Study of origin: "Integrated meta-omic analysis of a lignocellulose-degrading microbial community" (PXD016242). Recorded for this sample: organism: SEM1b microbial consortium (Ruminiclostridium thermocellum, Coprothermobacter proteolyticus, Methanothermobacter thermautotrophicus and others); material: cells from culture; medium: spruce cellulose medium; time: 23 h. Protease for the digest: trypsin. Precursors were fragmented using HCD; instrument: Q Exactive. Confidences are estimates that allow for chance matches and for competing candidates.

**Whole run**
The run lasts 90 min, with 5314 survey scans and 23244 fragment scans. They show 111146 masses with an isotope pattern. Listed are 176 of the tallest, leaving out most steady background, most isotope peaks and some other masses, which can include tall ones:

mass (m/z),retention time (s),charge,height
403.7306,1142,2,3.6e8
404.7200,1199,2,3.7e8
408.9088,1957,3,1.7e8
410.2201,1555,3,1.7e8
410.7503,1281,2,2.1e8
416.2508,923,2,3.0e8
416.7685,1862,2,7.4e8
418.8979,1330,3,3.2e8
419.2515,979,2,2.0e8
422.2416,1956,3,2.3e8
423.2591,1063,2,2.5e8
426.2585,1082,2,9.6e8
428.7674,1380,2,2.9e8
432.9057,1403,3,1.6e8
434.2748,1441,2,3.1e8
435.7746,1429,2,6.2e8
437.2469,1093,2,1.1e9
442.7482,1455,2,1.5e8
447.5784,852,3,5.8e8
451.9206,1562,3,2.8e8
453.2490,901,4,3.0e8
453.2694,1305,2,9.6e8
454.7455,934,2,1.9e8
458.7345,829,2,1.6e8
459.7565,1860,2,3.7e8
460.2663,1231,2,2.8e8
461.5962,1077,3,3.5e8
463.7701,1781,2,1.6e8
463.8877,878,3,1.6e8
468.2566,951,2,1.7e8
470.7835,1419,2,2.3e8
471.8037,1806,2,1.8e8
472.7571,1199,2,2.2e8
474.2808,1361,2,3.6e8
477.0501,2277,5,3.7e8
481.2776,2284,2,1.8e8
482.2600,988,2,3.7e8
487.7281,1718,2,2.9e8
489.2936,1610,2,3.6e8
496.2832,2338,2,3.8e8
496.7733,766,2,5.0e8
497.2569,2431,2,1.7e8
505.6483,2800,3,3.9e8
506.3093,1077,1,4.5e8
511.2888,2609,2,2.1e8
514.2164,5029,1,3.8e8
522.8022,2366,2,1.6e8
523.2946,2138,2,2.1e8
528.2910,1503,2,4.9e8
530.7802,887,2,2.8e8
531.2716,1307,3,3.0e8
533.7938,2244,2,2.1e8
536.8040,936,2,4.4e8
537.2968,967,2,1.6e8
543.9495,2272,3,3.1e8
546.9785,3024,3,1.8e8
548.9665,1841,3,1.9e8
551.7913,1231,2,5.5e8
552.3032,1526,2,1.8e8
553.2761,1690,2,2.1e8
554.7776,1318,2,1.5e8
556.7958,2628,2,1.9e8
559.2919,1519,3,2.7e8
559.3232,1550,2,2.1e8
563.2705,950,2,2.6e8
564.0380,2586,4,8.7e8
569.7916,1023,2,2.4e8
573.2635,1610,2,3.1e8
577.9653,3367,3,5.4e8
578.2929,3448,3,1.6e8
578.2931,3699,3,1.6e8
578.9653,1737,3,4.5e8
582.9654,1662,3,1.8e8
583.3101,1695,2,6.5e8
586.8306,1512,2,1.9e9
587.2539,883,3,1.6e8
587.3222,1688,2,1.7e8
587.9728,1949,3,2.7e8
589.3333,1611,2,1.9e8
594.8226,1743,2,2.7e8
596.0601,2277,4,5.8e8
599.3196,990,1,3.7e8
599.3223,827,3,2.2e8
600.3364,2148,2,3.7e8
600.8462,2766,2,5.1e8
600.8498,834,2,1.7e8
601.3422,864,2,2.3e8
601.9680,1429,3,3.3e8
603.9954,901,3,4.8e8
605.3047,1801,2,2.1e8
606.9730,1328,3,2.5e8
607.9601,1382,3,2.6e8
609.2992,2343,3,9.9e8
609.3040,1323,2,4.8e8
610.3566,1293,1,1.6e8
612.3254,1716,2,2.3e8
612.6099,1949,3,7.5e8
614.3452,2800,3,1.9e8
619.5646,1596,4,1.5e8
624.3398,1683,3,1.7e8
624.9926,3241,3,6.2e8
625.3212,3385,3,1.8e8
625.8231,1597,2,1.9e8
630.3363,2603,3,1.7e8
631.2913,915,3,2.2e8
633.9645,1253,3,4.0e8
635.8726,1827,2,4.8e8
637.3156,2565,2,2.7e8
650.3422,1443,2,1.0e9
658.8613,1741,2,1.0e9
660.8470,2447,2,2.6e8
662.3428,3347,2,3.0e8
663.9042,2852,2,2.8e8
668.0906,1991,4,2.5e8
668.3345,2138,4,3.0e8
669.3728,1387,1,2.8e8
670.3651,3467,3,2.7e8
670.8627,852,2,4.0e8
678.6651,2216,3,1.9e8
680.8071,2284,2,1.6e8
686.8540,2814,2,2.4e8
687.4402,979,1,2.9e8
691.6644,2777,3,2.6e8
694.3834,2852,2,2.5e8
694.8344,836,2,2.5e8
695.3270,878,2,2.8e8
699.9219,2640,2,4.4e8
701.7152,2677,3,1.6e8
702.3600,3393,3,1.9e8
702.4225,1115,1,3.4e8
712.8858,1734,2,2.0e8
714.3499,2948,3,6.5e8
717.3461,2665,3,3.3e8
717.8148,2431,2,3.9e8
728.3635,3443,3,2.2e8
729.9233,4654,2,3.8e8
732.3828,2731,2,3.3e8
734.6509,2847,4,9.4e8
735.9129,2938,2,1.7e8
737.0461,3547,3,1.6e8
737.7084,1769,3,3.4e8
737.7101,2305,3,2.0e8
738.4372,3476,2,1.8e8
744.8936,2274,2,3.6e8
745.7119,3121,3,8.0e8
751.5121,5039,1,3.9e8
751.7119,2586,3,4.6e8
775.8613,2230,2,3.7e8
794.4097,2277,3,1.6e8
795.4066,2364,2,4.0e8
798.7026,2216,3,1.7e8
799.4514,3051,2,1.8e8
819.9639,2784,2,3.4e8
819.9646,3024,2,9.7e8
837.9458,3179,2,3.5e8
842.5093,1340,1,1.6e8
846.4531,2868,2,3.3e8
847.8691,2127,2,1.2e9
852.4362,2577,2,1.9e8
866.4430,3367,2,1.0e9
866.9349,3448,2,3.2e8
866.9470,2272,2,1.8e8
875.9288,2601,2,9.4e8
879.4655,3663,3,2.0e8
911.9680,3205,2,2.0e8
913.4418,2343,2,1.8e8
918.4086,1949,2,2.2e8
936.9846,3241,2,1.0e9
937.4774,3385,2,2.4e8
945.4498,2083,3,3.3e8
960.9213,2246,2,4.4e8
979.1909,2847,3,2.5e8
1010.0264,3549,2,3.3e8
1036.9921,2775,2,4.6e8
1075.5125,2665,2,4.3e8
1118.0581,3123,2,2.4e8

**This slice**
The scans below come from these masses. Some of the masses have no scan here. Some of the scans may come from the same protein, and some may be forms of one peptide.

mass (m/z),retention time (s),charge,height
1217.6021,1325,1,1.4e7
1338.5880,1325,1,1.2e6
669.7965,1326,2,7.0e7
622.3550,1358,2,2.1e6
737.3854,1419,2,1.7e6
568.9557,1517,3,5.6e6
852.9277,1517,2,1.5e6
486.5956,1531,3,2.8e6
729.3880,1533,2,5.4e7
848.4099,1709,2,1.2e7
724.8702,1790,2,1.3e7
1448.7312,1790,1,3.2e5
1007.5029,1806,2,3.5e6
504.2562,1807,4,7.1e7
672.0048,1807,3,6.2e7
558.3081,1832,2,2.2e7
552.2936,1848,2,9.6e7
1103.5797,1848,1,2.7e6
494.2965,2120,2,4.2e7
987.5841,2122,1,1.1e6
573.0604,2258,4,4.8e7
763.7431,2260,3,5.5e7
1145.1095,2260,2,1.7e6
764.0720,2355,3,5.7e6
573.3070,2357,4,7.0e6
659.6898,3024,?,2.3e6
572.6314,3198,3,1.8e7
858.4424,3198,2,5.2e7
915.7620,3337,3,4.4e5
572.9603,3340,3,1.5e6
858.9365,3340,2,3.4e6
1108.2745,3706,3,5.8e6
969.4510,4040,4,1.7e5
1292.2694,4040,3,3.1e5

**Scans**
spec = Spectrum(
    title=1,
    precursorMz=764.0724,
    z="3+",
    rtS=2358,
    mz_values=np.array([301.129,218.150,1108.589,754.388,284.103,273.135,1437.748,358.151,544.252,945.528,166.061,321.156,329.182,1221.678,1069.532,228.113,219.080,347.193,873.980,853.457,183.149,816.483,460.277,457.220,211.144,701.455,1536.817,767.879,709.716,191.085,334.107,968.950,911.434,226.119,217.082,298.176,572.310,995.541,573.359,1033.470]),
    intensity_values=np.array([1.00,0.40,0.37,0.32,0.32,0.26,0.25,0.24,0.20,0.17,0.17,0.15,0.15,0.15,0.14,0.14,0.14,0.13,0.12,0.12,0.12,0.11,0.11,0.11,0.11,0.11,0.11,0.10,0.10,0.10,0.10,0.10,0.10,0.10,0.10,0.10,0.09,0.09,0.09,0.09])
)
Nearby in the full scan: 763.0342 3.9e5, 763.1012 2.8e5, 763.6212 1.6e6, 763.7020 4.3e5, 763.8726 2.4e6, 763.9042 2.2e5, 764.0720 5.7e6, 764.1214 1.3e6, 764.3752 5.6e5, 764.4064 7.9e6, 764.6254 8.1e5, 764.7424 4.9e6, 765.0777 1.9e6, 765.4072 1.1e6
First choice: YHGVSPIVSQ[Deamidated]LYEDKLIEAK, 95%
From: Tryptophan synthase beta chain (trpB, A3DER4, Acetivibrio thermocellus)
Assignments:
218.150	y2 +AK
347.193	y3 +E
460.277	y4 +I
573.359	y5 +L
701.455	y6 +K
816.483	y7 +D
945.528	y8 +E
1108.589	y9 +Y
1221.678	y10 +L
1437.748	y12 +SQ[Deamidated]
1536.817	y13 +V
873.980	y15++ +PI
995.541	y18++ +GVS
709.716	y19+++ +H
301.129	b2 +YH
358.151	b3 +G
457.220	b4 +V
544.252	b5 +S
321.156	b6++ +P
754.388	b7 +I
853.457	b8 +V
1069.532	b10 +SQ[Deamidated]
329.182	y3-H2O
273.135	a2
183.149	PI-CO internal
211.144	PI internal
217.082	SQ[Deamidated] internal
298.176	SPI internal

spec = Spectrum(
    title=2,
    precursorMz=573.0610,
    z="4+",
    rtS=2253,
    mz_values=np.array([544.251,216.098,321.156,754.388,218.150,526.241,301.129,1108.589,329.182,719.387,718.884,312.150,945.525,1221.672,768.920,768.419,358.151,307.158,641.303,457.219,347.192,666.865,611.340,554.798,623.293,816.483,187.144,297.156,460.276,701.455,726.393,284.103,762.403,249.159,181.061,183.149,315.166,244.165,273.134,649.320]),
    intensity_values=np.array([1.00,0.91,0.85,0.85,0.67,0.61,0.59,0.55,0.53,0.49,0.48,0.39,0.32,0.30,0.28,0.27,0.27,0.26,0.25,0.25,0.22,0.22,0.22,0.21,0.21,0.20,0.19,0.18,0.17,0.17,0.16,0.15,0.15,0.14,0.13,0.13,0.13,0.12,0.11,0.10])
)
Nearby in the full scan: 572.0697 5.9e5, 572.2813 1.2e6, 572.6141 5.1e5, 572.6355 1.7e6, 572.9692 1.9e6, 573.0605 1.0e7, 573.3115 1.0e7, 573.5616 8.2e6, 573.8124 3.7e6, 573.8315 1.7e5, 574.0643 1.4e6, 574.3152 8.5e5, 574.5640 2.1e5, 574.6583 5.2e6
Compared with scan 1, the neutral mass is about 0.98 Da lighter. Shared peaks include scan 1's y2, y3, y4, y6, y7, y8, y9 and y10.
First choice: YHGVSPIVSQLYEDKLIEAK, 99%
From: Tryptophan synthase beta chain (trpB, A3DER4, Acetivibrio thermocellus)
Assignments:
218.150	y2 +AK
347.192	y3 +E
460.276	y4 +I
701.455	y6 +KL
816.483	y7 +D
945.525	y8 +E
1108.589	y9 +Y
554.798	y9++
1221.672	y10 +L
611.340	y10++
718.884	y12++ +SQ
768.419	y13++ +V
301.129	b2 +YH
358.151	b3 +G
457.219	b4 +V
544.251	b5 +S
641.303	b6 +P
321.156	b6++
754.388	b7 +I
329.182	y3-H2O
526.241	b5-H2O
623.293	b6-H2O
312.150	b6-H2O++
273.134	a2
726.393	a7
216.098	SQ internal
297.156	VSQ-H2O internal
315.166	VSQ internal
719.387	y12++ iso1
768.920	y13++ iso1

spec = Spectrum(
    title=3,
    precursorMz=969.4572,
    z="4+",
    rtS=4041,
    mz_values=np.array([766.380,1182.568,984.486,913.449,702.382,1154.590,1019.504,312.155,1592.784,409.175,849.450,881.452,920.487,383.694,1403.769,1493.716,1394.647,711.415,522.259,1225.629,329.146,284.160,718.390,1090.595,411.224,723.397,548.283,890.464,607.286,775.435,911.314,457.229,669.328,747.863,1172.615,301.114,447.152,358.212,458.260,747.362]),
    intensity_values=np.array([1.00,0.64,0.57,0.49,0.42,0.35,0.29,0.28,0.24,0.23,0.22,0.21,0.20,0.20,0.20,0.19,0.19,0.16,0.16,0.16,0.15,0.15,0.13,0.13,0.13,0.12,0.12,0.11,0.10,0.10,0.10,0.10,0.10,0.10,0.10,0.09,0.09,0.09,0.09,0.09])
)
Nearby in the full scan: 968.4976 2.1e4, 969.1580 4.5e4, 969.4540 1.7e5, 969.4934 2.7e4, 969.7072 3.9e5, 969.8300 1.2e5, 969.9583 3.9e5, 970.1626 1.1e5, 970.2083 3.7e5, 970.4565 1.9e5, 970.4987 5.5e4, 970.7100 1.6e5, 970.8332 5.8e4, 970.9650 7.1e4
First choice: KQLEYLDEYPDVVFAC[Carbamidomethyl]C[Carbamidomethyl]GGGSNFAGIAFPFLM[Oxidation]DK, 90%
From: Tryptophan synthase beta chain (trpB, A3DER4, Acetivibrio thermocellus)
Assignments:
409.175	y3 +M[Oxidation]DK
522.259	y4 +L
669.328	y5 +F
766.380	y6 +P
383.694	y6++
913.449	y7 +F
457.229	y7++
984.486	y8 +A
1154.590	y10 +GI
1225.629	y11 +A
775.435	b6
890.464	b7 +D
1019.504	b8 +E
1182.568	b9 +Y
1394.647	b11 +PD
1493.716	b12 +V
747.362	b12++
1592.784	b13 +V
458.260	y4-CH4SO
702.382	y6-CH4SO
849.450	y7-CH4SO
920.487	y8-CH4SO
1090.595	y10-CH4SO
312.155	PDV internal
358.212	PFL internal
411.224	PDVV internal
747.863	b12++ iso1
Another precursor seems to contribute: EGYDVTIFEALHEPGGVLVYGIPEFR (3+), giving y4 548.283, y6 718.390, y7 881.452, y13 1403.769

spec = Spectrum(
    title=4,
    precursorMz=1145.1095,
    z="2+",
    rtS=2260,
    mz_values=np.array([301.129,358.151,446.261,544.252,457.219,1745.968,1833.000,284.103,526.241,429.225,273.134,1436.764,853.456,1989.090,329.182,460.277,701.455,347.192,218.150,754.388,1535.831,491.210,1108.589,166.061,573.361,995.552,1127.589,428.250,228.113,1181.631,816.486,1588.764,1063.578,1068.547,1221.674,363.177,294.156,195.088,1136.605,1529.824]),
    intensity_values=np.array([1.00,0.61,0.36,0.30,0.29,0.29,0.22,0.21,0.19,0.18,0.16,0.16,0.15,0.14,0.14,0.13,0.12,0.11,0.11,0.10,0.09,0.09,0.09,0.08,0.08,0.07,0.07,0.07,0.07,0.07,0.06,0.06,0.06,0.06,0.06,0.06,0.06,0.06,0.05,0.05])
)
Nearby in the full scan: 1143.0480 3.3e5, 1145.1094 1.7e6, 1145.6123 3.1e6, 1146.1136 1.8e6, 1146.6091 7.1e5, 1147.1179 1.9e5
The same neutral mass as scan 2, at another charge and at about the same time. Shared peaks include scan 2's b7, y2, y3, y4, y6, y7, y9 and y10.
First choice: YHGVSPIVSQLYEDKLIEAK, 99%
From: Tryptophan synthase beta chain (trpB, A3DER4, Acetivibrio thermocellus)
Assignments:
218.150	y2 +AK
347.192	y3 +E
460.277	y4 +I
573.361	y5 +L
701.455	y6 +K
816.486	y7 +D
1108.589	y9 +YE
1221.674	y10 +L
1436.764	y12 +SQ
1535.831	y13 +V
1745.968	y15 +PI
1833.000	y16 +S
1989.090	y18 +GV
1063.578	y19++ +H
301.129	b2 +YH
358.151	b3 +G
457.219	b4 +V
544.252	b5 +S
754.388	b7 +PI
853.456	b8 +V
1068.547	b10 +SQ
1181.631	b11 +L
1588.764	b14 +YED
329.182	y3-H2O
526.241	b5-H2O
273.134	a2
429.225	a4
1136.605	parent-NH3++
195.088	HG internal
294.156	HGV internal
428.250	IVSQ internal

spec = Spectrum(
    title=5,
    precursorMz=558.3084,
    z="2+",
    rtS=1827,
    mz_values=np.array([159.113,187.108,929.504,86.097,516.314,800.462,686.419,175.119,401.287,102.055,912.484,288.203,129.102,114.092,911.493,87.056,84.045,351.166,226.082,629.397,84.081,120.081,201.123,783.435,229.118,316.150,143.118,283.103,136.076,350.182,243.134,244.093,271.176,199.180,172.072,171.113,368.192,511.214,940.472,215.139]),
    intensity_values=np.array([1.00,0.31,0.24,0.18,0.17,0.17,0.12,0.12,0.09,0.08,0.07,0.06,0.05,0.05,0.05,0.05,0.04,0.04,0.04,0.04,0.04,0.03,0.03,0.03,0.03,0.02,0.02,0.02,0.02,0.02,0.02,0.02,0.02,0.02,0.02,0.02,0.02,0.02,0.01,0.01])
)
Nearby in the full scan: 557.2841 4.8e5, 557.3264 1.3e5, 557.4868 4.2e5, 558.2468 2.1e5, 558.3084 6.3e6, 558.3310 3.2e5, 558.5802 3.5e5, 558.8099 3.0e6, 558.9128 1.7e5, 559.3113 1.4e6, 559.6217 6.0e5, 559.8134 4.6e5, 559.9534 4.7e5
First choice: SVENGIDIIR, 99%
From: Pyruvate carboxylase (TEPIRE1_1425, F4LUC9, Tepidanaerobacter acetatoxydans)
Assignments:
175.119	y1 +R
288.203	y2 +I
401.287	y3 +I
516.314	y4 +D
629.397	y5 +I
686.419	y6 +G
800.462	y7 +N
929.504	y8 +E
187.108	b2 +SV
316.150	b3 +E
271.176	y2-NH3
783.435	y7-NH3
911.493	y8-H2O
912.484	y8-NH3
159.113	a2
143.118	GI-CO internal
171.113	GI internal
172.072	NG internal
201.123	VE-CO internal
226.082	EN-H2O internal
229.118	VE internal
244.093	EN internal
84.045	E-H2O immonium
86.097	L/I immonium
87.056	N immonium
102.055	E immonium

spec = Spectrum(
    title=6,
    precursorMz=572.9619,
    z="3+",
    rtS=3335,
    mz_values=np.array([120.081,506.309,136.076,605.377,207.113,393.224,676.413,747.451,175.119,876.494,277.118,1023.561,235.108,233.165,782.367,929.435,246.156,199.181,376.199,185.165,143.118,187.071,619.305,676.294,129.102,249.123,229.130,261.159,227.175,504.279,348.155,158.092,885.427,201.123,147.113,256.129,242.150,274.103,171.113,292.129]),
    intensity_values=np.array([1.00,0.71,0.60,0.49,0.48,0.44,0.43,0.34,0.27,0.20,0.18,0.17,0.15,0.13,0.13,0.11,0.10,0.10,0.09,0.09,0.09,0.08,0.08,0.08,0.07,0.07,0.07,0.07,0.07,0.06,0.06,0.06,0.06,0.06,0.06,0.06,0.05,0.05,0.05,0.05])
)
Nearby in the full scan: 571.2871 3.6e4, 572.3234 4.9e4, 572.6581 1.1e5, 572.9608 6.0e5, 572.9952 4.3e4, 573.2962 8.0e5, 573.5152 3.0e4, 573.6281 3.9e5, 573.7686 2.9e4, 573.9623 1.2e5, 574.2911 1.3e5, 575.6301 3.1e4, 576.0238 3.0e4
First choice: AYGQ[Deamidated]SSVFEAAVIFAR, 60%; alternatively AYGQSSVFEAAVIFAR as its M+1 isotope, 30%
The 1 Da shift has two readings: isotope or deamidation.
From: Tryptophan synthase beta chain (trpB, A3DER4, Acetivibrio thermocellus)
Assignments (best match):
175.119	y1 +R
246.156	y2 +A
393.224	y3 +F
506.309	y4 +I
605.377	y5 +V
676.413	y6 +A
747.451	y7 +A
876.494	y8 +E
1023.561	y9 +F
235.108	b2 +AY
292.129	b3 +G
158.092	y1-NH3
229.130	y2-NH3
376.199	y3-NH3
676.294	b7-H2O
207.113	a2
143.118	AV-CO internal
171.113	AV internal
187.071	GQ[Deamidated] internal
233.165	IF-CO internal
242.150	AAV internal
249.123	FE-CO internal
261.159	IF internal
274.103	GQ[Deamidated]S internal
277.118	FE internal
348.155	FEA internal
120.081	F immonium
136.076	Y immonium

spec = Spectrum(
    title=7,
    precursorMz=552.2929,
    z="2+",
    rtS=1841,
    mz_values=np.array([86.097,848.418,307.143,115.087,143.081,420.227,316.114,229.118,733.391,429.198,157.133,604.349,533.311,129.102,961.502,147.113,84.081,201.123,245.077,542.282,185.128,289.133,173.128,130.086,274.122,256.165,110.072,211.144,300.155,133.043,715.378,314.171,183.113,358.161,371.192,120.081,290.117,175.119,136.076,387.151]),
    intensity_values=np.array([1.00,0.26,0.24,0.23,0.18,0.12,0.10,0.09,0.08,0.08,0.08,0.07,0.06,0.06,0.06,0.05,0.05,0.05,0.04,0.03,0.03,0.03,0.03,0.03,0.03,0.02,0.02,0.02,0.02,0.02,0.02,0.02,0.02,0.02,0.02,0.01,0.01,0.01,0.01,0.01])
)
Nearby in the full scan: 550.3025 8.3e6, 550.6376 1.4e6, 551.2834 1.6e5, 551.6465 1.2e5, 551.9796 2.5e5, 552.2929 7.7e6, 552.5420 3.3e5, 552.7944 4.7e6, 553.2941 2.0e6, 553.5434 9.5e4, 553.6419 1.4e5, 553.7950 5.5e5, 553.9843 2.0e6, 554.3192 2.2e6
First choice: AAIDEALLC[Carbamidomethyl]K, 99%
From: Tryptophan synthase beta chain (trpB, A3DER4, Acetivibrio thermocellus)
Assignments:
147.113	y1 +K
307.143	y2 +C[Carbamidomethyl]
420.227	y3 +L
533.311	y4 +L
604.349	y5 +A
733.391	y6 +E
848.418	y7 +D
961.502	y8 +I
143.081	b2 +AA
256.165	b3 +I
371.192	b4 +D
129.102	y1-H2O
130.086	y1-NH3
289.133	y2-H2O
290.117	y2-NH3
715.378	y6-H2O
115.087	a2
157.133	AI-CO internal
185.128	AI internal
201.123	ID-CO internal
229.118	ID internal
245.077	DE internal
274.122	LC[Carbamidomethyl] internal
300.155	AID internal
314.171	EAL internal
316.114	DEA internal
358.161	IDE internal
429.198	AIDE internal
84.081	K-NH3 immonium
86.097	L/I immonium
133.043	C(cam) immonium

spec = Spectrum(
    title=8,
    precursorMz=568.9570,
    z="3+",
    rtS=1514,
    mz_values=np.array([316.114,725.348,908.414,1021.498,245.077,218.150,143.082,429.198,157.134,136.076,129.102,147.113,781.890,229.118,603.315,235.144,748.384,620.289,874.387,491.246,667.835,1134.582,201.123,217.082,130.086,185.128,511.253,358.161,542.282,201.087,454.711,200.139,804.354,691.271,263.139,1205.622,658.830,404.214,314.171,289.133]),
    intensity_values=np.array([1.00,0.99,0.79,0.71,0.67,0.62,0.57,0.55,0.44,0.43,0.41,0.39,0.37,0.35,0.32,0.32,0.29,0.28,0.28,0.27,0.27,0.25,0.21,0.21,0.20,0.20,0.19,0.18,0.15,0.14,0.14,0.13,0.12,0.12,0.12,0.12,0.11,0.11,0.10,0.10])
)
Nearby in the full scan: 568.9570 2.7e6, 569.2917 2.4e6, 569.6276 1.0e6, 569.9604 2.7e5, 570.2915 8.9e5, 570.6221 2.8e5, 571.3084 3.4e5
Against scan 7, this peptide measures about 601.28 Da heavier. Recurring here: that scan's b2 and y1. Moved by the same mass: scan 7's y2 to 908.414 (y8 here), y3 to 1021.498 (y9 here), y4 to 1134.582 (y10 here), y5 to 1205.622 (y11 here).
First choice: AAIDEALLC[Carbamidomethyl]KESGEAK, 99%
From: Tryptophan synthase beta chain (trpB, A3DER4, Acetivibrio thermocellus)
Assignments:
147.113	y1 +K
218.150	y2 +A
404.214	y4 +GE
491.246	y5 +S
620.289	y6 +E
748.384	y7 +K
908.414	y8 +C[Carbamidomethyl]
454.711	y8++
1021.498	y9 +L
511.253	y9++
1134.582	y10 +L
1205.622	y11 +A
603.315	y11++
667.835	y12++ +E
725.348	y13++ +D
781.890	y14++ +I
143.082	b2 +AA
129.102	y1-H2O
130.086	y1-NH3
200.139	y2-H2O
201.123	y2-NH3
658.830	y12-H2O++
157.134	AI-CO internal
185.128	AI internal
201.087	EA internal
217.082	ES internal
229.118	ID internal
245.077	DE internal
289.133	C[Carbamidomethyl]K internal
314.171	EAL internal
316.114	DEA internal
358.161	IDE internal
429.198	AIDE internal

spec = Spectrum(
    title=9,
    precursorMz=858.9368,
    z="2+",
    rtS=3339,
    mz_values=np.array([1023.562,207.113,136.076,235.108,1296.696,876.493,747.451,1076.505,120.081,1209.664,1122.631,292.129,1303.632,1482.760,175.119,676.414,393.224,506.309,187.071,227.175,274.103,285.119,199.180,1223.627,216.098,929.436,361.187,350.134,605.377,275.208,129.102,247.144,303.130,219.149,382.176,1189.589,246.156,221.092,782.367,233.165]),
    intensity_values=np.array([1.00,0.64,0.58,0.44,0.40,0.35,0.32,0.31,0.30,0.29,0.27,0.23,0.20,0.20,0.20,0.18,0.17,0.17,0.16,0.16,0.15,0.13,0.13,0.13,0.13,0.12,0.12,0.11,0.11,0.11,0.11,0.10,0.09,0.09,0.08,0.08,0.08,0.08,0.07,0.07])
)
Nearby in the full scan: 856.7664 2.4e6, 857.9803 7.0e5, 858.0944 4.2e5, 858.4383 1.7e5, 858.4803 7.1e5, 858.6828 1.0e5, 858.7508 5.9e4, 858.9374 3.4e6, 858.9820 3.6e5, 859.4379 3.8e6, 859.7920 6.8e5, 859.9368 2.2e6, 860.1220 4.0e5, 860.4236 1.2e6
First choice: AYGQ[Deamidated]SSVFEAAVIFAR, 98%
From: Tryptophan synthase beta chain (trpB, A3DER4, Acetivibrio thermocellus)
Assignments:
175.119	y1 +R
246.156	y2 +A
393.224	y3 +F
506.309	y4 +I
605.377	y5 +V
676.414	y6 +A
747.451	y7 +A
876.493	y8 +E
1023.562	y9 +F
1122.631	y10 +V
1209.664	y11 +S
1296.696	y12 +S
1482.760	y14 +GQ[Deamidated]
235.108	b2 +AY
292.129	b3 +G
207.113	a2
187.071	GQ[Deamidated] internal
219.149	VF-CO internal
221.092	YG internal
247.144	VF internal
274.103	GQ[Deamidated]S internal
350.134	YGQ[Deamidated] internal
120.081	F immonium
136.076	Y immonium

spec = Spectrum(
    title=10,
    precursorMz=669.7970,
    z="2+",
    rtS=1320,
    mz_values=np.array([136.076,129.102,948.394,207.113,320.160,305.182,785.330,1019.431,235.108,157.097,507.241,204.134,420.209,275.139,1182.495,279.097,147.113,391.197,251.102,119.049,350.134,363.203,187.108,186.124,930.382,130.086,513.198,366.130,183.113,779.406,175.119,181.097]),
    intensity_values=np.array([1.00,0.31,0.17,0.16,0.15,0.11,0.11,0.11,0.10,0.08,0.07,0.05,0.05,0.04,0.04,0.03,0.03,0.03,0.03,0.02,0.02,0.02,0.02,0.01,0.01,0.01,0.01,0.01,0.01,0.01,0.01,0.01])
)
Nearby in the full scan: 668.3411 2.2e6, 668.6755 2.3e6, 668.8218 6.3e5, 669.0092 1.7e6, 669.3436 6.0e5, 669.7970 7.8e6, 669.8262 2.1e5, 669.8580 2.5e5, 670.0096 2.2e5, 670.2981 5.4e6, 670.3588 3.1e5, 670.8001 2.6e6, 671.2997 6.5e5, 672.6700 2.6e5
First choice: GVYAYDYSDTGK, 99%
From: Tryptophan synthase beta chain (trpB, A3DER4, Acetivibrio thermocellus)
Assignments:
147.113	y1 +K
204.134	y2 +G
305.182	y3 +T
420.209	y4 +D
507.241	y5 +S
785.330	y7 +DY
948.394	y8 +Y
1019.431	y9 +A
1182.495	y10 +Y
157.097	b2 +GV
320.160	b3 +Y
391.197	b4 +A
130.086	y1-NH3
186.124	y2-H2O
187.108	y2-NH3
930.382	y8-H2O
129.102	a2
363.203	a4
207.113	YA-CO internal
235.108	YA internal
251.102	YS internal
279.097	YD internal
350.134	AYD internal
366.130	DYS internal
513.198	YAYD internal
136.076	Y immonium

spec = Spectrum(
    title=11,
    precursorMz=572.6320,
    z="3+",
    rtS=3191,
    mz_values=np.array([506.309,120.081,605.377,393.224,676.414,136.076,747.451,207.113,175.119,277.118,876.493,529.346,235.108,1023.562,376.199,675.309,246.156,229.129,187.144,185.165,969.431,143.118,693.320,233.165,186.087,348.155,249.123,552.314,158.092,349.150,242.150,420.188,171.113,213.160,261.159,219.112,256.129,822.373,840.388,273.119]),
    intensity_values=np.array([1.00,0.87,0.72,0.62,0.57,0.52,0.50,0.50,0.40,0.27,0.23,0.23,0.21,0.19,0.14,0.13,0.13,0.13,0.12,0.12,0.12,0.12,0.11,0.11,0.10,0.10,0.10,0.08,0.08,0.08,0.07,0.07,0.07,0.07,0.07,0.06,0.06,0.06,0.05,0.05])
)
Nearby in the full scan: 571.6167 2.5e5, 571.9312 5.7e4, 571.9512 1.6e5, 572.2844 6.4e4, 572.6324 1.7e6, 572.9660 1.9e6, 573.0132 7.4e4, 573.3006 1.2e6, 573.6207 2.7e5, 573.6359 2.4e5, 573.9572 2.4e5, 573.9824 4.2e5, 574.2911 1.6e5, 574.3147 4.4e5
Compared with scan 9, this peptide measures about 0.98 Da lighter. The peaks in common include scan 9's y2, y3, y4, y5, y6, y7, y8 and y9.
First choice: AYGQSSVFEAAVIFAR, 99%
From: Tryptophan synthase beta chain (trpB, A3DER4, Acetivibrio thermocellus)
Assignments:
175.119	y1 +R
246.156	y2 +A
393.224	y3 +F
506.309	y4 +I
605.377	y5 +V
676.414	y6 +A
747.451	y7 +A
876.493	y8 +E
1023.562	y9 +F
235.108	b2 +AY
420.188	b4 +GQ
693.320	b7 +SSV
840.388	b8 +F
969.431	b9 +E
158.092	y1-NH3
229.129	y2-NH3
376.199	y3-NH3
675.309	b7-H2O
822.373	b8-H2O
207.113	a2
143.118	AV-CO internal
171.113	AV internal
185.165	VI-CO internal
186.087	GQ internal
213.160	VI internal
219.112	FA internal
233.165	IF-CO internal
242.150	AAV internal
249.123	FE-CO internal
261.159	IF internal
273.119	GQS internal
277.118	FE internal
348.155	FEA internal
349.150	YGQ internal
120.081	F immonium
136.076	Y immonium

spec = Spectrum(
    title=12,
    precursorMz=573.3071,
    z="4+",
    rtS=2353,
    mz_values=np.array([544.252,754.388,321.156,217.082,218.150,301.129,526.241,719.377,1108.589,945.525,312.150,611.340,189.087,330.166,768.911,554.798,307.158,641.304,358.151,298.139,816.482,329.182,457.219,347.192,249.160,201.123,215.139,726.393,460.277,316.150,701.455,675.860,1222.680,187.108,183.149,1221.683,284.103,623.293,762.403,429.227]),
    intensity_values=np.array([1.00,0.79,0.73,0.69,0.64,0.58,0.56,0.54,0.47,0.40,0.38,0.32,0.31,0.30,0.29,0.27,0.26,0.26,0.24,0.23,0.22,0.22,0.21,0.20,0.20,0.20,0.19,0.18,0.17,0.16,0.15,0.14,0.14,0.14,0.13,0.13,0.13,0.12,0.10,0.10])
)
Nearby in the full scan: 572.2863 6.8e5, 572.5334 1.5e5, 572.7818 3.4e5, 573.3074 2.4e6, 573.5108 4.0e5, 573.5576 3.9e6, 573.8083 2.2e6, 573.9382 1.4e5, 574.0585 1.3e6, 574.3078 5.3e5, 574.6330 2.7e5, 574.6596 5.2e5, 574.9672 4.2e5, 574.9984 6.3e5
The same neutral mass as scan 1, at another charge and at about the same time. Shared peaks include scan 1's y2, y3, y4, y6, y7, y8, y9 and y10.
First choice: YHGVSPIVSQ[Deamidated]LYEDKLIEAK, 99%
From: Tryptophan synthase beta chain (trpB, A3DER4, Acetivibrio thermocellus)
Assignments:
218.150	y2 +AK
347.192	y3 +E
460.277	y4 +I
701.455	y6 +KL
816.482	y7 +D
945.525	y8 +E
1108.589	y9 +Y
554.798	y9++
1221.683	y10 +L
611.340	y10++
675.860	y11++ +Q[Deamidated]
719.377	y12++ +S
768.911	y13++ +V
301.129	b2 +YH
358.151	b3 +G
457.219	b4 +V
544.252	b5 +S
641.304	b6 +P
321.156	b6++
754.388	b7 +I
201.123	y2-NH3
329.182	y3-H2O
330.166	y3-NH3
526.241	b5-H2O
623.293	b6-H2O
312.150	b6-H2O++
429.227	a4
726.393	a7
187.108	VS internal
189.087	SQ[Deamidated]-CO internal
217.082	SQ[Deamidated] internal
298.139	VSQ[Deamidated]-H2O internal
316.150	VSQ[Deamidated] internal
1222.680	y10 iso1

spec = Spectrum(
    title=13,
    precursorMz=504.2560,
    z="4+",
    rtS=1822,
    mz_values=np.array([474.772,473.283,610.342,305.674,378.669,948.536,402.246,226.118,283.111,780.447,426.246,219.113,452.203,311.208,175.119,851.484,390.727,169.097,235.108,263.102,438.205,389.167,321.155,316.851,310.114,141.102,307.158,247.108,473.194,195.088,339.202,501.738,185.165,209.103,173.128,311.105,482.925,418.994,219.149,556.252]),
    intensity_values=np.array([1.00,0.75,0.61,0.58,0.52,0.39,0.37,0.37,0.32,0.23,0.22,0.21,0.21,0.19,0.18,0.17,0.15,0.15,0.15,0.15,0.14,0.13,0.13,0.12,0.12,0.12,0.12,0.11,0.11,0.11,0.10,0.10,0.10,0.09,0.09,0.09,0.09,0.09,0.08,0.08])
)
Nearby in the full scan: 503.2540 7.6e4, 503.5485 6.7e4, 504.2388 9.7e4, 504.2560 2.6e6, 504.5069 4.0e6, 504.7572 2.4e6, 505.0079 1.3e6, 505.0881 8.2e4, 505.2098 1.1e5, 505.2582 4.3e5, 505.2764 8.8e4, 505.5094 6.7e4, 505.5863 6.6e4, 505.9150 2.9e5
First choice: M[Oxidation]YTVGHDFVPAGIHAGGLR, 99%
From: Tryptophan synthase beta chain (trpB, A3DER4, Acetivibrio thermocellus)
Assignments:
175.119	y1 +R
402.246	y4 +GGL
473.283	y5 +A
610.342	y6 +H
305.674	y6++
780.447	y8 +GI
390.727	y8++
851.484	y9 +A
426.246	y9++
948.536	y10 +P
474.772	y10++
316.851	y10+++
482.925	y14+++
311.105	b2 +M[Oxidation]Y
247.108	b2-CH4SO
283.111	a2
141.102	PA-CO internal
169.097	PA internal
195.088	GH internal
209.103	HA internal
226.118	PAG internal
235.108	DF-CO internal
263.102	DF internal
310.114	GHD internal
339.202	PAGI internal

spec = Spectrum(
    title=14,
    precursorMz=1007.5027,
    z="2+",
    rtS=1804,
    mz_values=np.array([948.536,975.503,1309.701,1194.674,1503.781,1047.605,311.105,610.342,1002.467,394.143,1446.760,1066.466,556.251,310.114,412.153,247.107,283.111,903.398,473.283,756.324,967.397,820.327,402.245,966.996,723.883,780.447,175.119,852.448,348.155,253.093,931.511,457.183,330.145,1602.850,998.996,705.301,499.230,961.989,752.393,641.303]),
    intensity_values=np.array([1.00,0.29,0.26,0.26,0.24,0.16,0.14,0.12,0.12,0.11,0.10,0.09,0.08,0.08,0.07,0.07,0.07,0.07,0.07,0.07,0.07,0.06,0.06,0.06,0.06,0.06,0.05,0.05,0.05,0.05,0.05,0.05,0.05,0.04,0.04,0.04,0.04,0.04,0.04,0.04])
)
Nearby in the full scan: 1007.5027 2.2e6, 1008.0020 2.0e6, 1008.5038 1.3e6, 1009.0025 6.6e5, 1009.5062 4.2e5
Same neutral mass as scan 13, in a different charge state and at about the same time. The peaks in common include scan 13's b2, y1, y4, y5, y6, y8 and y10.
First choice: M[Oxidation]YTVGHDFVPAGIHAGGLR, 99%
From: Tryptophan synthase beta chain (trpB, A3DER4, Acetivibrio thermocellus)
Assignments:
175.119	y1 +R
402.245	y4 +GGL
473.283	y5 +A
610.342	y6 +H
780.447	y8 +GI
948.536	y10 +PA
1047.605	y11 +V
1194.674	y12 +F
1309.701	y13 +D
1446.760	y14 +H
723.883	y14++
1503.781	y15 +G
752.393	y15++
1602.850	y16 +V
852.448	y17++ +T
311.105	b2 +M[Oxidation]Y
412.153	b3 +T
705.301	b6 +VGH
820.327	b7 +D
967.397	b8 +F
1066.466	b9 +V
931.511	y10-NH3
247.107	b2-CH4SO
348.155	b3-CH4SO
394.143	b3-H2O
641.303	b6-CH4SO
903.398	b8-CH4SO
1002.467	b9-CH4SO
283.111	a2
975.503	parent-CH4SO++
998.996	parent-NH3++
253.093	HD internal
310.114	GHD internal
457.183	GHDF internal
499.230	HDFV internal

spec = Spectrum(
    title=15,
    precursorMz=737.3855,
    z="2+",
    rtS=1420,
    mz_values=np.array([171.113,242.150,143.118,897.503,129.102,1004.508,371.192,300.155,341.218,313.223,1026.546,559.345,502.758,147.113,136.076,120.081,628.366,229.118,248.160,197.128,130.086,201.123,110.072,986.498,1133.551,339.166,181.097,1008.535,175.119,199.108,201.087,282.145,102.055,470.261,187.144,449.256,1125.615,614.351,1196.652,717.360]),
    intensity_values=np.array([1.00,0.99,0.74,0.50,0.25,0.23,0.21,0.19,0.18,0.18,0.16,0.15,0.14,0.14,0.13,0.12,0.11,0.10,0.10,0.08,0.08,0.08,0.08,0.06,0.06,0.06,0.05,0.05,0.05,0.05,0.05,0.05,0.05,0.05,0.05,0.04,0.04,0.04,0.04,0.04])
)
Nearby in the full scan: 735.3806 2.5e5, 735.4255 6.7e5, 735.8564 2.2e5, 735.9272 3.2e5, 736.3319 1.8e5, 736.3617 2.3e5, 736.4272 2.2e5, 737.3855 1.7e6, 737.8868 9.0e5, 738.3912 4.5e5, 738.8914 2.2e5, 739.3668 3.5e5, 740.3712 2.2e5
First choice: AVAVEP[Oxidation]TAC[Carbamidomethyl]PTLTK, 35%; alternatively something unlisted, 65%
From: Tryptophan synthase beta chain (trpB, A3DER4, Acetivibrio thermocellus), if the peptide is right
Assignments:
147.113	y1 +K
248.160	y2 +T
559.345	y5 +PTL
1004.508	y9
502.758	y9++
1133.551	y10 +E
171.113	b2 +AV
242.150	b3 +A
341.218	b4 +V
470.261	b5 +E
129.102	y1-H2O
130.086	y1-NH3
986.498	y9-H2O
143.118	a2
313.223	a4
181.097	PT-H2O internal
199.108	PT internal
201.123	VE-CO internal
229.118	VE internal
282.145	AVE-H2O internal
300.155	AVE internal
102.055	E immonium

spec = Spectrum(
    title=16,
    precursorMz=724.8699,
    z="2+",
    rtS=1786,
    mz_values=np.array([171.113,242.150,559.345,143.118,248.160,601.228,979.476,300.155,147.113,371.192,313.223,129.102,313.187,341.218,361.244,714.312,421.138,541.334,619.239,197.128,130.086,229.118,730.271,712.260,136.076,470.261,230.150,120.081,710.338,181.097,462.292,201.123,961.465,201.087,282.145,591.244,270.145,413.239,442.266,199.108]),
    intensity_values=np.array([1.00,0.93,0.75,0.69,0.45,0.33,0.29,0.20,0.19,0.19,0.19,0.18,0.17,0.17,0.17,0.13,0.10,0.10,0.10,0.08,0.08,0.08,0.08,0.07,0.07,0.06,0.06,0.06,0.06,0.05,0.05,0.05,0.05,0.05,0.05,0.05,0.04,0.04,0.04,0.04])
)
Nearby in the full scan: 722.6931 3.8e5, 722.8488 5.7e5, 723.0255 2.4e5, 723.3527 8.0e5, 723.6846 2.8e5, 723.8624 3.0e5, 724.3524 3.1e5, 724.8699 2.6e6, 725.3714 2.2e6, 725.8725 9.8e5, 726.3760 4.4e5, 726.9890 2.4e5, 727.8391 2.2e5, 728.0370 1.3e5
First choice: AVAVEPTAC[Trioxidation]PTLTK, 90%
From: Tryptophan synthase beta chain (trpB, A3DER4, Acetivibrio thermocellus)
Assignments:
147.113	y1 +K
248.160	y2 +T
361.244	y3 +L
462.292	y4 +T
559.345	y5 +P
710.338	y6 +C[Trioxidation]
979.476	y9 +PTA
171.113	b2 +AV
242.150	b3 +A
341.218	b4 +V
470.261	b5 +E
129.102	y1-H2O
130.086	y1-NH3
230.150	y2-H2O
541.334	y5-H2O
961.465	y9-H2O
143.118	a2
313.223	a4
442.266	a5
181.097	PT-H2O internal
199.108	PT internal
201.123	VE-CO internal
229.118	VE internal
270.145	PTA internal
282.145	AVE-H2O internal
300.155	AVE internal
413.239	PTLT internal
421.138	PTAC[Trioxidation] internal
619.239	PTAC[Trioxidation]PT internal

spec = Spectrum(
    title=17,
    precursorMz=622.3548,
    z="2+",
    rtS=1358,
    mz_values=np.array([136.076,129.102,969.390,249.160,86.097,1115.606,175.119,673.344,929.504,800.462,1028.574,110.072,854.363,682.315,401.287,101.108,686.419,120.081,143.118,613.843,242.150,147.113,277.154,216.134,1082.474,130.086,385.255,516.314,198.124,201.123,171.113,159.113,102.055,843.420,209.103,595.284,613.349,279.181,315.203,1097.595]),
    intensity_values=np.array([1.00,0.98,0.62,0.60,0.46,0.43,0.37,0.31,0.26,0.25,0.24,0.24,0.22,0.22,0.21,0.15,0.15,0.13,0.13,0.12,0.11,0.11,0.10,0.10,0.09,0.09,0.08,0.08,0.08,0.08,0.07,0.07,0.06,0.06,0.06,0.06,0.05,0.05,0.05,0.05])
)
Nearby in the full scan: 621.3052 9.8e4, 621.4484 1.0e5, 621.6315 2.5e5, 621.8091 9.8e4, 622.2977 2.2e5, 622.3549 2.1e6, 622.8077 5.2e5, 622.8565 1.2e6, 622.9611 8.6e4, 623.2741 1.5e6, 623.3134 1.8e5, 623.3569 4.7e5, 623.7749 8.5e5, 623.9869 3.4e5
Compared with scan 5, this peptide measures about 128.09 Da heavier. Shared peaks include scan 5's y1, y3, y4, y6, y7 and y8. Shifted by that mass: that scan's b2 to 315.203 (b3 here).
First choice: KSVENGIDIIR, 99%
From: Pyruvate carboxylase (TEPIRE1_1425, F4LUC9, Tepidanaerobacter acetatoxydans)
Assignments:
175.119	y1 +R
401.287	y3 +II
516.314	y4 +D
686.419	y6 +GI
800.462	y7 +N
929.504	y8 +E
1028.574	y9 +V
1115.606	y10 +S
216.134	b2 +KS
315.203	b3 +V
843.420	b8
1097.595	y10-H2O
198.124	b2-H2O
101.108	a1
613.349	parent-H2O++
613.843	parent-NH3++
86.097	L/I immonium
102.055	E immonium
Another precursor seems to contribute: YLDGDSGFSER (2+), giving b2 277.154, y5 595.284, y6 682.315, y8 854.363, y9 969.390, y10 1082.474

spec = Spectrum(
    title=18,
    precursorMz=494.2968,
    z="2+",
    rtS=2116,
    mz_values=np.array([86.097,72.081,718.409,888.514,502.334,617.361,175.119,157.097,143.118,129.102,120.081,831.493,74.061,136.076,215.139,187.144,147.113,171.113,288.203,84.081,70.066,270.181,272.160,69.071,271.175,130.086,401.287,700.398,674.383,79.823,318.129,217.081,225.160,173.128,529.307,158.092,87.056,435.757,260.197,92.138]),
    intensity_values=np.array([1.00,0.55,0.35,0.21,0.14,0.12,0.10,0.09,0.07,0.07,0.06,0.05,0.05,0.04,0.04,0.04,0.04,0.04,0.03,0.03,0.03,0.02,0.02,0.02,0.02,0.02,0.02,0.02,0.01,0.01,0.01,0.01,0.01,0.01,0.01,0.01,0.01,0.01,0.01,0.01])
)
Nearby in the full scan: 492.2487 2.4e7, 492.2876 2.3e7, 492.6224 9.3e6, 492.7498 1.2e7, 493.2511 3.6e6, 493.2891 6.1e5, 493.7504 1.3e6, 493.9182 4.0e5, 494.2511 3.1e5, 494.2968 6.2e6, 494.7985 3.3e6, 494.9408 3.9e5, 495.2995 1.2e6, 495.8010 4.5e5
First choice: VGITDTILR, 99%
From: Pyruvate carboxylase (TEPIRE1_1425, F4LUC9, Tepidanaerobacter acetatoxydans)
Assignments:
175.119	y1 +R
288.203	y2 +L
401.287	y3 +I
502.334	y4 +T
617.361	y5 +D
718.409	y6 +T
831.493	y7 +I
888.514	y8 +G
157.097	b2 +VG
270.181	b3 +I
158.092	y1-NH3
271.175	y2-NH3
435.757	y8-H2O++
129.102	a2
143.118	GI-CO internal
171.113	GI internal
187.144	IT-CO internal
215.139	IT internal
217.081	TD internal
272.160	GIT internal
318.129	TDT internal
72.081	V immonium
74.061	T immonium
86.097	L/I immonium

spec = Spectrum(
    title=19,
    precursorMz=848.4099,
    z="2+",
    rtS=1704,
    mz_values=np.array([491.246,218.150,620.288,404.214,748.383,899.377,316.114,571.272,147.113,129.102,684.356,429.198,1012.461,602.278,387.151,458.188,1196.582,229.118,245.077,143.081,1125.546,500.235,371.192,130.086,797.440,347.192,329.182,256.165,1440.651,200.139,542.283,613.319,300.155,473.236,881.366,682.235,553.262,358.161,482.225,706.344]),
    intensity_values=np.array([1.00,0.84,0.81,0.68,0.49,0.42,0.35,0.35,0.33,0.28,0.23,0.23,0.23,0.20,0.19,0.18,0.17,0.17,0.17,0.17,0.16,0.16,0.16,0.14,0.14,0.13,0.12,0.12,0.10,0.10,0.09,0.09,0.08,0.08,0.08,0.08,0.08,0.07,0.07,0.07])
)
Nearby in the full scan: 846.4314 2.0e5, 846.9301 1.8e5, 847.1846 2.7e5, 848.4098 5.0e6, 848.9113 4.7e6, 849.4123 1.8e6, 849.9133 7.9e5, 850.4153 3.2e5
Against scan 8, this peptide measures about 9.04 Da lighter. Shared peaks include scan 8's b2, y1, y2, y4, y5, y6 and y7. Shifted by that mass: that scan's y8 to 899.377, y9 to 1012.461, y10 to 1125.546, y11 to 1196.582.
First choice: AAIDEALLC[Trioxidation]KESGEAK, 90%
From: Tryptophan synthase beta chain (trpB, A3DER4, Acetivibrio thermocellus)
Assignments:
147.113	y1 +K
218.150	y2 +A
347.192	y3 +E
404.214	y4 +G
491.246	y5 +S
620.288	y6 +E
748.383	y7 +K
899.377	y8 +C[Trioxidation]
1012.461	y9 +L
1125.546	y10 +L
1196.582	y11 +A
1440.651	y13 +DE
143.081	b2 +AA
256.165	b3 +I
371.192	b4 +D
500.235	b5 +E
571.272	b6 +A
684.356	b7 +L
797.440	b8 +L
129.102	y1-H2O
130.086	y1-NH3
200.139	y2-H2O
329.182	y3-H2O
473.236	y5-H2O
602.278	y6-H2O
881.366	y8-H2O
482.225	b5-H2O
553.262	b6-H2O
229.118	ID internal
245.077	DE internal
300.155	AID internal
316.114	DEA internal
358.161	IDE internal
429.198	AIDE internal

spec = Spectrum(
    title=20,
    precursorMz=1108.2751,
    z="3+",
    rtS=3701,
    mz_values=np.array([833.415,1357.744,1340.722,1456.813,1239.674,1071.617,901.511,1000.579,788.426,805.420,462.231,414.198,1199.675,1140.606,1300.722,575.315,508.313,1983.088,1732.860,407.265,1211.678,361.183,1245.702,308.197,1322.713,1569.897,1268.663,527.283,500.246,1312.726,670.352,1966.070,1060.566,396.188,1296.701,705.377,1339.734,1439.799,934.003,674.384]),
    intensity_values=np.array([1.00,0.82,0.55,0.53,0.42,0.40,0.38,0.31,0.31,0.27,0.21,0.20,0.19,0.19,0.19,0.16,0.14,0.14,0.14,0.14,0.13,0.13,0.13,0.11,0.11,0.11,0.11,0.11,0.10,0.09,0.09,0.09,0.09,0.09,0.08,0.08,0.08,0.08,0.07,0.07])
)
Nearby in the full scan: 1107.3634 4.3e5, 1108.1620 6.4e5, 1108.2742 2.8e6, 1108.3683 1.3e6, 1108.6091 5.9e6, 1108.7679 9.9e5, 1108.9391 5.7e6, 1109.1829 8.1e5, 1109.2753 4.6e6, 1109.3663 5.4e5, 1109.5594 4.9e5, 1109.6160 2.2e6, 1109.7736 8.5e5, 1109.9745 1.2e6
First choice: unknown

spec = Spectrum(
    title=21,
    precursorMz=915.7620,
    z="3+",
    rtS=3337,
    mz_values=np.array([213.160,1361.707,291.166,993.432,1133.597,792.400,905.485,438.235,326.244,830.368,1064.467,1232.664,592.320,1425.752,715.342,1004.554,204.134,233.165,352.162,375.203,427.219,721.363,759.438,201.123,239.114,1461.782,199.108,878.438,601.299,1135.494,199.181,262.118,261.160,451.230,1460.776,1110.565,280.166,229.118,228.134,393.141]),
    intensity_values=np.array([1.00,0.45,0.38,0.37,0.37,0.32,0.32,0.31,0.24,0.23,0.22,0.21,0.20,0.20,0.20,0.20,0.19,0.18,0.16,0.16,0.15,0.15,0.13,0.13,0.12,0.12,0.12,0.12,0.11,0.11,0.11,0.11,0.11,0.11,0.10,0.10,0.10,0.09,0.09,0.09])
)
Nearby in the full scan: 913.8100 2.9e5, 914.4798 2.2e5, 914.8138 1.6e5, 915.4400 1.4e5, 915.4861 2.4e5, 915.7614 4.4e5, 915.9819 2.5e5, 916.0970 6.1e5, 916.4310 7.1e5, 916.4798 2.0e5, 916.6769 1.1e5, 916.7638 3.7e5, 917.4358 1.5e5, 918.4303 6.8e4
First choice: VILFNLSGHGYFDM[Oxidation]AAYDNYFSGK, 90%
From: Tryptophan synthase beta chain (trpB, A3DER4, Acetivibrio thermocellus)
Assignments:
204.134	y2 +GK
291.166	y3 +S
438.235	y4 +F
601.299	y5 +Y
715.342	y6 +N
830.368	y7 +D
993.432	y8 +Y
1064.467	y9 +A
213.160	b2 +VI
326.244	b3 +L
592.320	b11-H2O++
201.123	LS internal
228.134	NL internal
233.165	LF-CO internal
261.160	LF internal
262.118	FN internal
375.203	LFN internal
393.141	YDN internal

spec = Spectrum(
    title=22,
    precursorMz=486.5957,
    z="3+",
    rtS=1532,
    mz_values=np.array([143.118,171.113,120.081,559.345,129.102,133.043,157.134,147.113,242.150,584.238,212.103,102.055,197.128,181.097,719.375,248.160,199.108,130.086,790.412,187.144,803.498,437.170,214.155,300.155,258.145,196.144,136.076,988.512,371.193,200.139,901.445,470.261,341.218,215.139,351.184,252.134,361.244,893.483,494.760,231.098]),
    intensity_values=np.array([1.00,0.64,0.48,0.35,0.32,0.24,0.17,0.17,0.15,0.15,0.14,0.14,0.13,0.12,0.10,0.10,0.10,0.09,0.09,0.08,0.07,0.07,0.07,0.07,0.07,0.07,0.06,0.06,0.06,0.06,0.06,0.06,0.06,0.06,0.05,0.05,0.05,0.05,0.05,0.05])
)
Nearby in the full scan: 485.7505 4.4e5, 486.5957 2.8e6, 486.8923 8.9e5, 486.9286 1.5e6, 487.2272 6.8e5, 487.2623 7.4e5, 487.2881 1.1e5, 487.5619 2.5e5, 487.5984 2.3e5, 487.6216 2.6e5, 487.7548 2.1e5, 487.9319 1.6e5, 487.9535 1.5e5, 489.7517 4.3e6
Relative to scan 16, this peptide measures about 9.04 Da heavier. The peaks in common include that scan's b2, b3, b4, b5, y1, y2, y3 and y5. Shifted by that mass: scan 16's y6 to 719.375, y9 to 988.512.
First choice: AVAVEPTAC[Carbamidomethyl]PTLTK, 99%
From: Tryptophan synthase beta chain (trpB, A3DER4, Acetivibrio thermocellus)
Assignments:
147.113	y1 +K
248.160	y2 +T
361.244	y3 +L
559.345	y5 +PT
719.375	y6 +C[Carbamidomethyl]
790.412	y7 +A
988.512	y9 +PT
494.760	y9++
171.113	b2 +AV
242.150	b3 +A
341.218	b4 +V
470.261	b5 +E
129.102	y1-H2O
130.086	y1-NH3
351.184	y6-H2O++
143.118	a2
214.155	a3
181.097	PT-H2O internal
187.144	TL-CO internal
197.128	TL-H2O internal
199.108	PT internal
215.139	TL internal
300.155	AVE internal
102.055	E immonium
133.043	C(cam) immonium

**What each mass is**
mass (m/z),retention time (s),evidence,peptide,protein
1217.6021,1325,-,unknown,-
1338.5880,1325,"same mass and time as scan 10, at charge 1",GVYAYDYSDTGK,trpB
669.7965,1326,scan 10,GVYAYDYSDTGK,trpB
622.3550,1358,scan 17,KSVENGIDIIR,Pyruvate carboxylase (F4LUC9)
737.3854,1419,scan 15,AVAVEP[Oxidation]TAC[Carbamidomethyl]PTLTK (only a guess),"trpB, if the peptide is right"
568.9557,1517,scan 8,AAIDEALLC[Carbamidomethyl]KESGEAK,trpB
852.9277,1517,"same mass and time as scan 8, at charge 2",AAIDEALLC[Carbamidomethyl]KESGEAK,trpB
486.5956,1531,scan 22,AVAVEPTAC[Carbamidomethyl]PTLTK,trpB
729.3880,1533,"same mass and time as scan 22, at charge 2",AVAVEPTAC[Carbamidomethyl]PTLTK,trpB
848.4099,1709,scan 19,AAIDEALLC[Trioxidation]KESGEAK,trpB
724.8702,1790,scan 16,AVAVEPTAC[Trioxidation]PTLTK,trpB
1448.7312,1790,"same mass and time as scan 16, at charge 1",AVAVEPTAC[Trioxidation]PTLTK,trpB
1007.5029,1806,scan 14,M[Oxidation]YTVGHDFVPAGIHAGGLR,trpB
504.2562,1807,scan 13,M[Oxidation]YTVGHDFVPAGIHAGGLR,trpB
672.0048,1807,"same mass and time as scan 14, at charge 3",M[Oxidation]YTVGHDFVPAGIHAGGLR,trpB
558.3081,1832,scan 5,SVENGIDIIR,Pyruvate carboxylase (F4LUC9)
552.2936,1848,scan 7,AAIDEALLC[Carbamidomethyl]K,trpB
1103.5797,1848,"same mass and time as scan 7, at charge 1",AAIDEALLC[Carbamidomethyl]K,trpB
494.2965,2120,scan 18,VGITDTILR,Pyruvate carboxylase (F4LUC9)
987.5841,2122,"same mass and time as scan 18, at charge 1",VGITDTILR,Pyruvate carboxylase (F4LUC9)
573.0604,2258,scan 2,YHGVSPIVSQLYEDKLIEAK,trpB
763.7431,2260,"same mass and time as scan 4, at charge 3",YHGVSPIVSQLYEDKLIEAK,trpB
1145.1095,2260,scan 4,YHGVSPIVSQLYEDKLIEAK,trpB
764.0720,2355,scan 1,YHGVSPIVSQ[Deamidated]LYEDKLIEAK,trpB
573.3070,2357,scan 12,YHGVSPIVSQ[Deamidated]LYEDKLIEAK,trpB
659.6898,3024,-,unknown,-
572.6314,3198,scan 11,AYGQSSVFEAAVIFAR,trpB
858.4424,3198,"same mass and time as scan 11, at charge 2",AYGQSSVFEAAVIFAR,trpB
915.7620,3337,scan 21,VILFNLSGHGYFDM[Oxidation]AAYDNYFSGK,trpB
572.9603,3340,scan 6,AYGQ[Deamidated]SSVFEAAVIFAR (uncertain),trpB
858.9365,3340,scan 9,AYGQ[Deamidated]SSVFEAAVIFAR,trpB
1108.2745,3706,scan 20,unknown,-
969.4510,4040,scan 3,KQLEYLDEYPDVVFAC[Carbamidomethyl]C[Carbamidomethyl]GGGSNFAGIAFPFLM[Oxidation]DK,trpB
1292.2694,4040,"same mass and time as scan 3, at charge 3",KQLEYLDEYPDVVFAC[Carbamidomethyl]C[Carbamidomethyl]GGGSNFAGIAFPFLM[Oxidation]DK,trpB

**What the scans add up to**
- Scans 1, 2, 3, 4, 6, 7, 8, 9, 10, 11, 12, 13, 14, 16, 19, 21 and 22: 9 peptides of Tryptophan synthase beta chain (trpB, A3DER4, Acetivibrio thermocellus). These scans cover residues 250-283, 291-316, 323-377 and 393-432 of its 454 residues. Scan 15 may belong here too.
- Scans 5, 17 and 18: 3 peptides of Pyruvate carboxylase (TEPIRE1_1425, F4LUC9, Tepidanaerobacter acetatoxydans). These scans cover residues 9-17 and 109-119 of its 467 residues.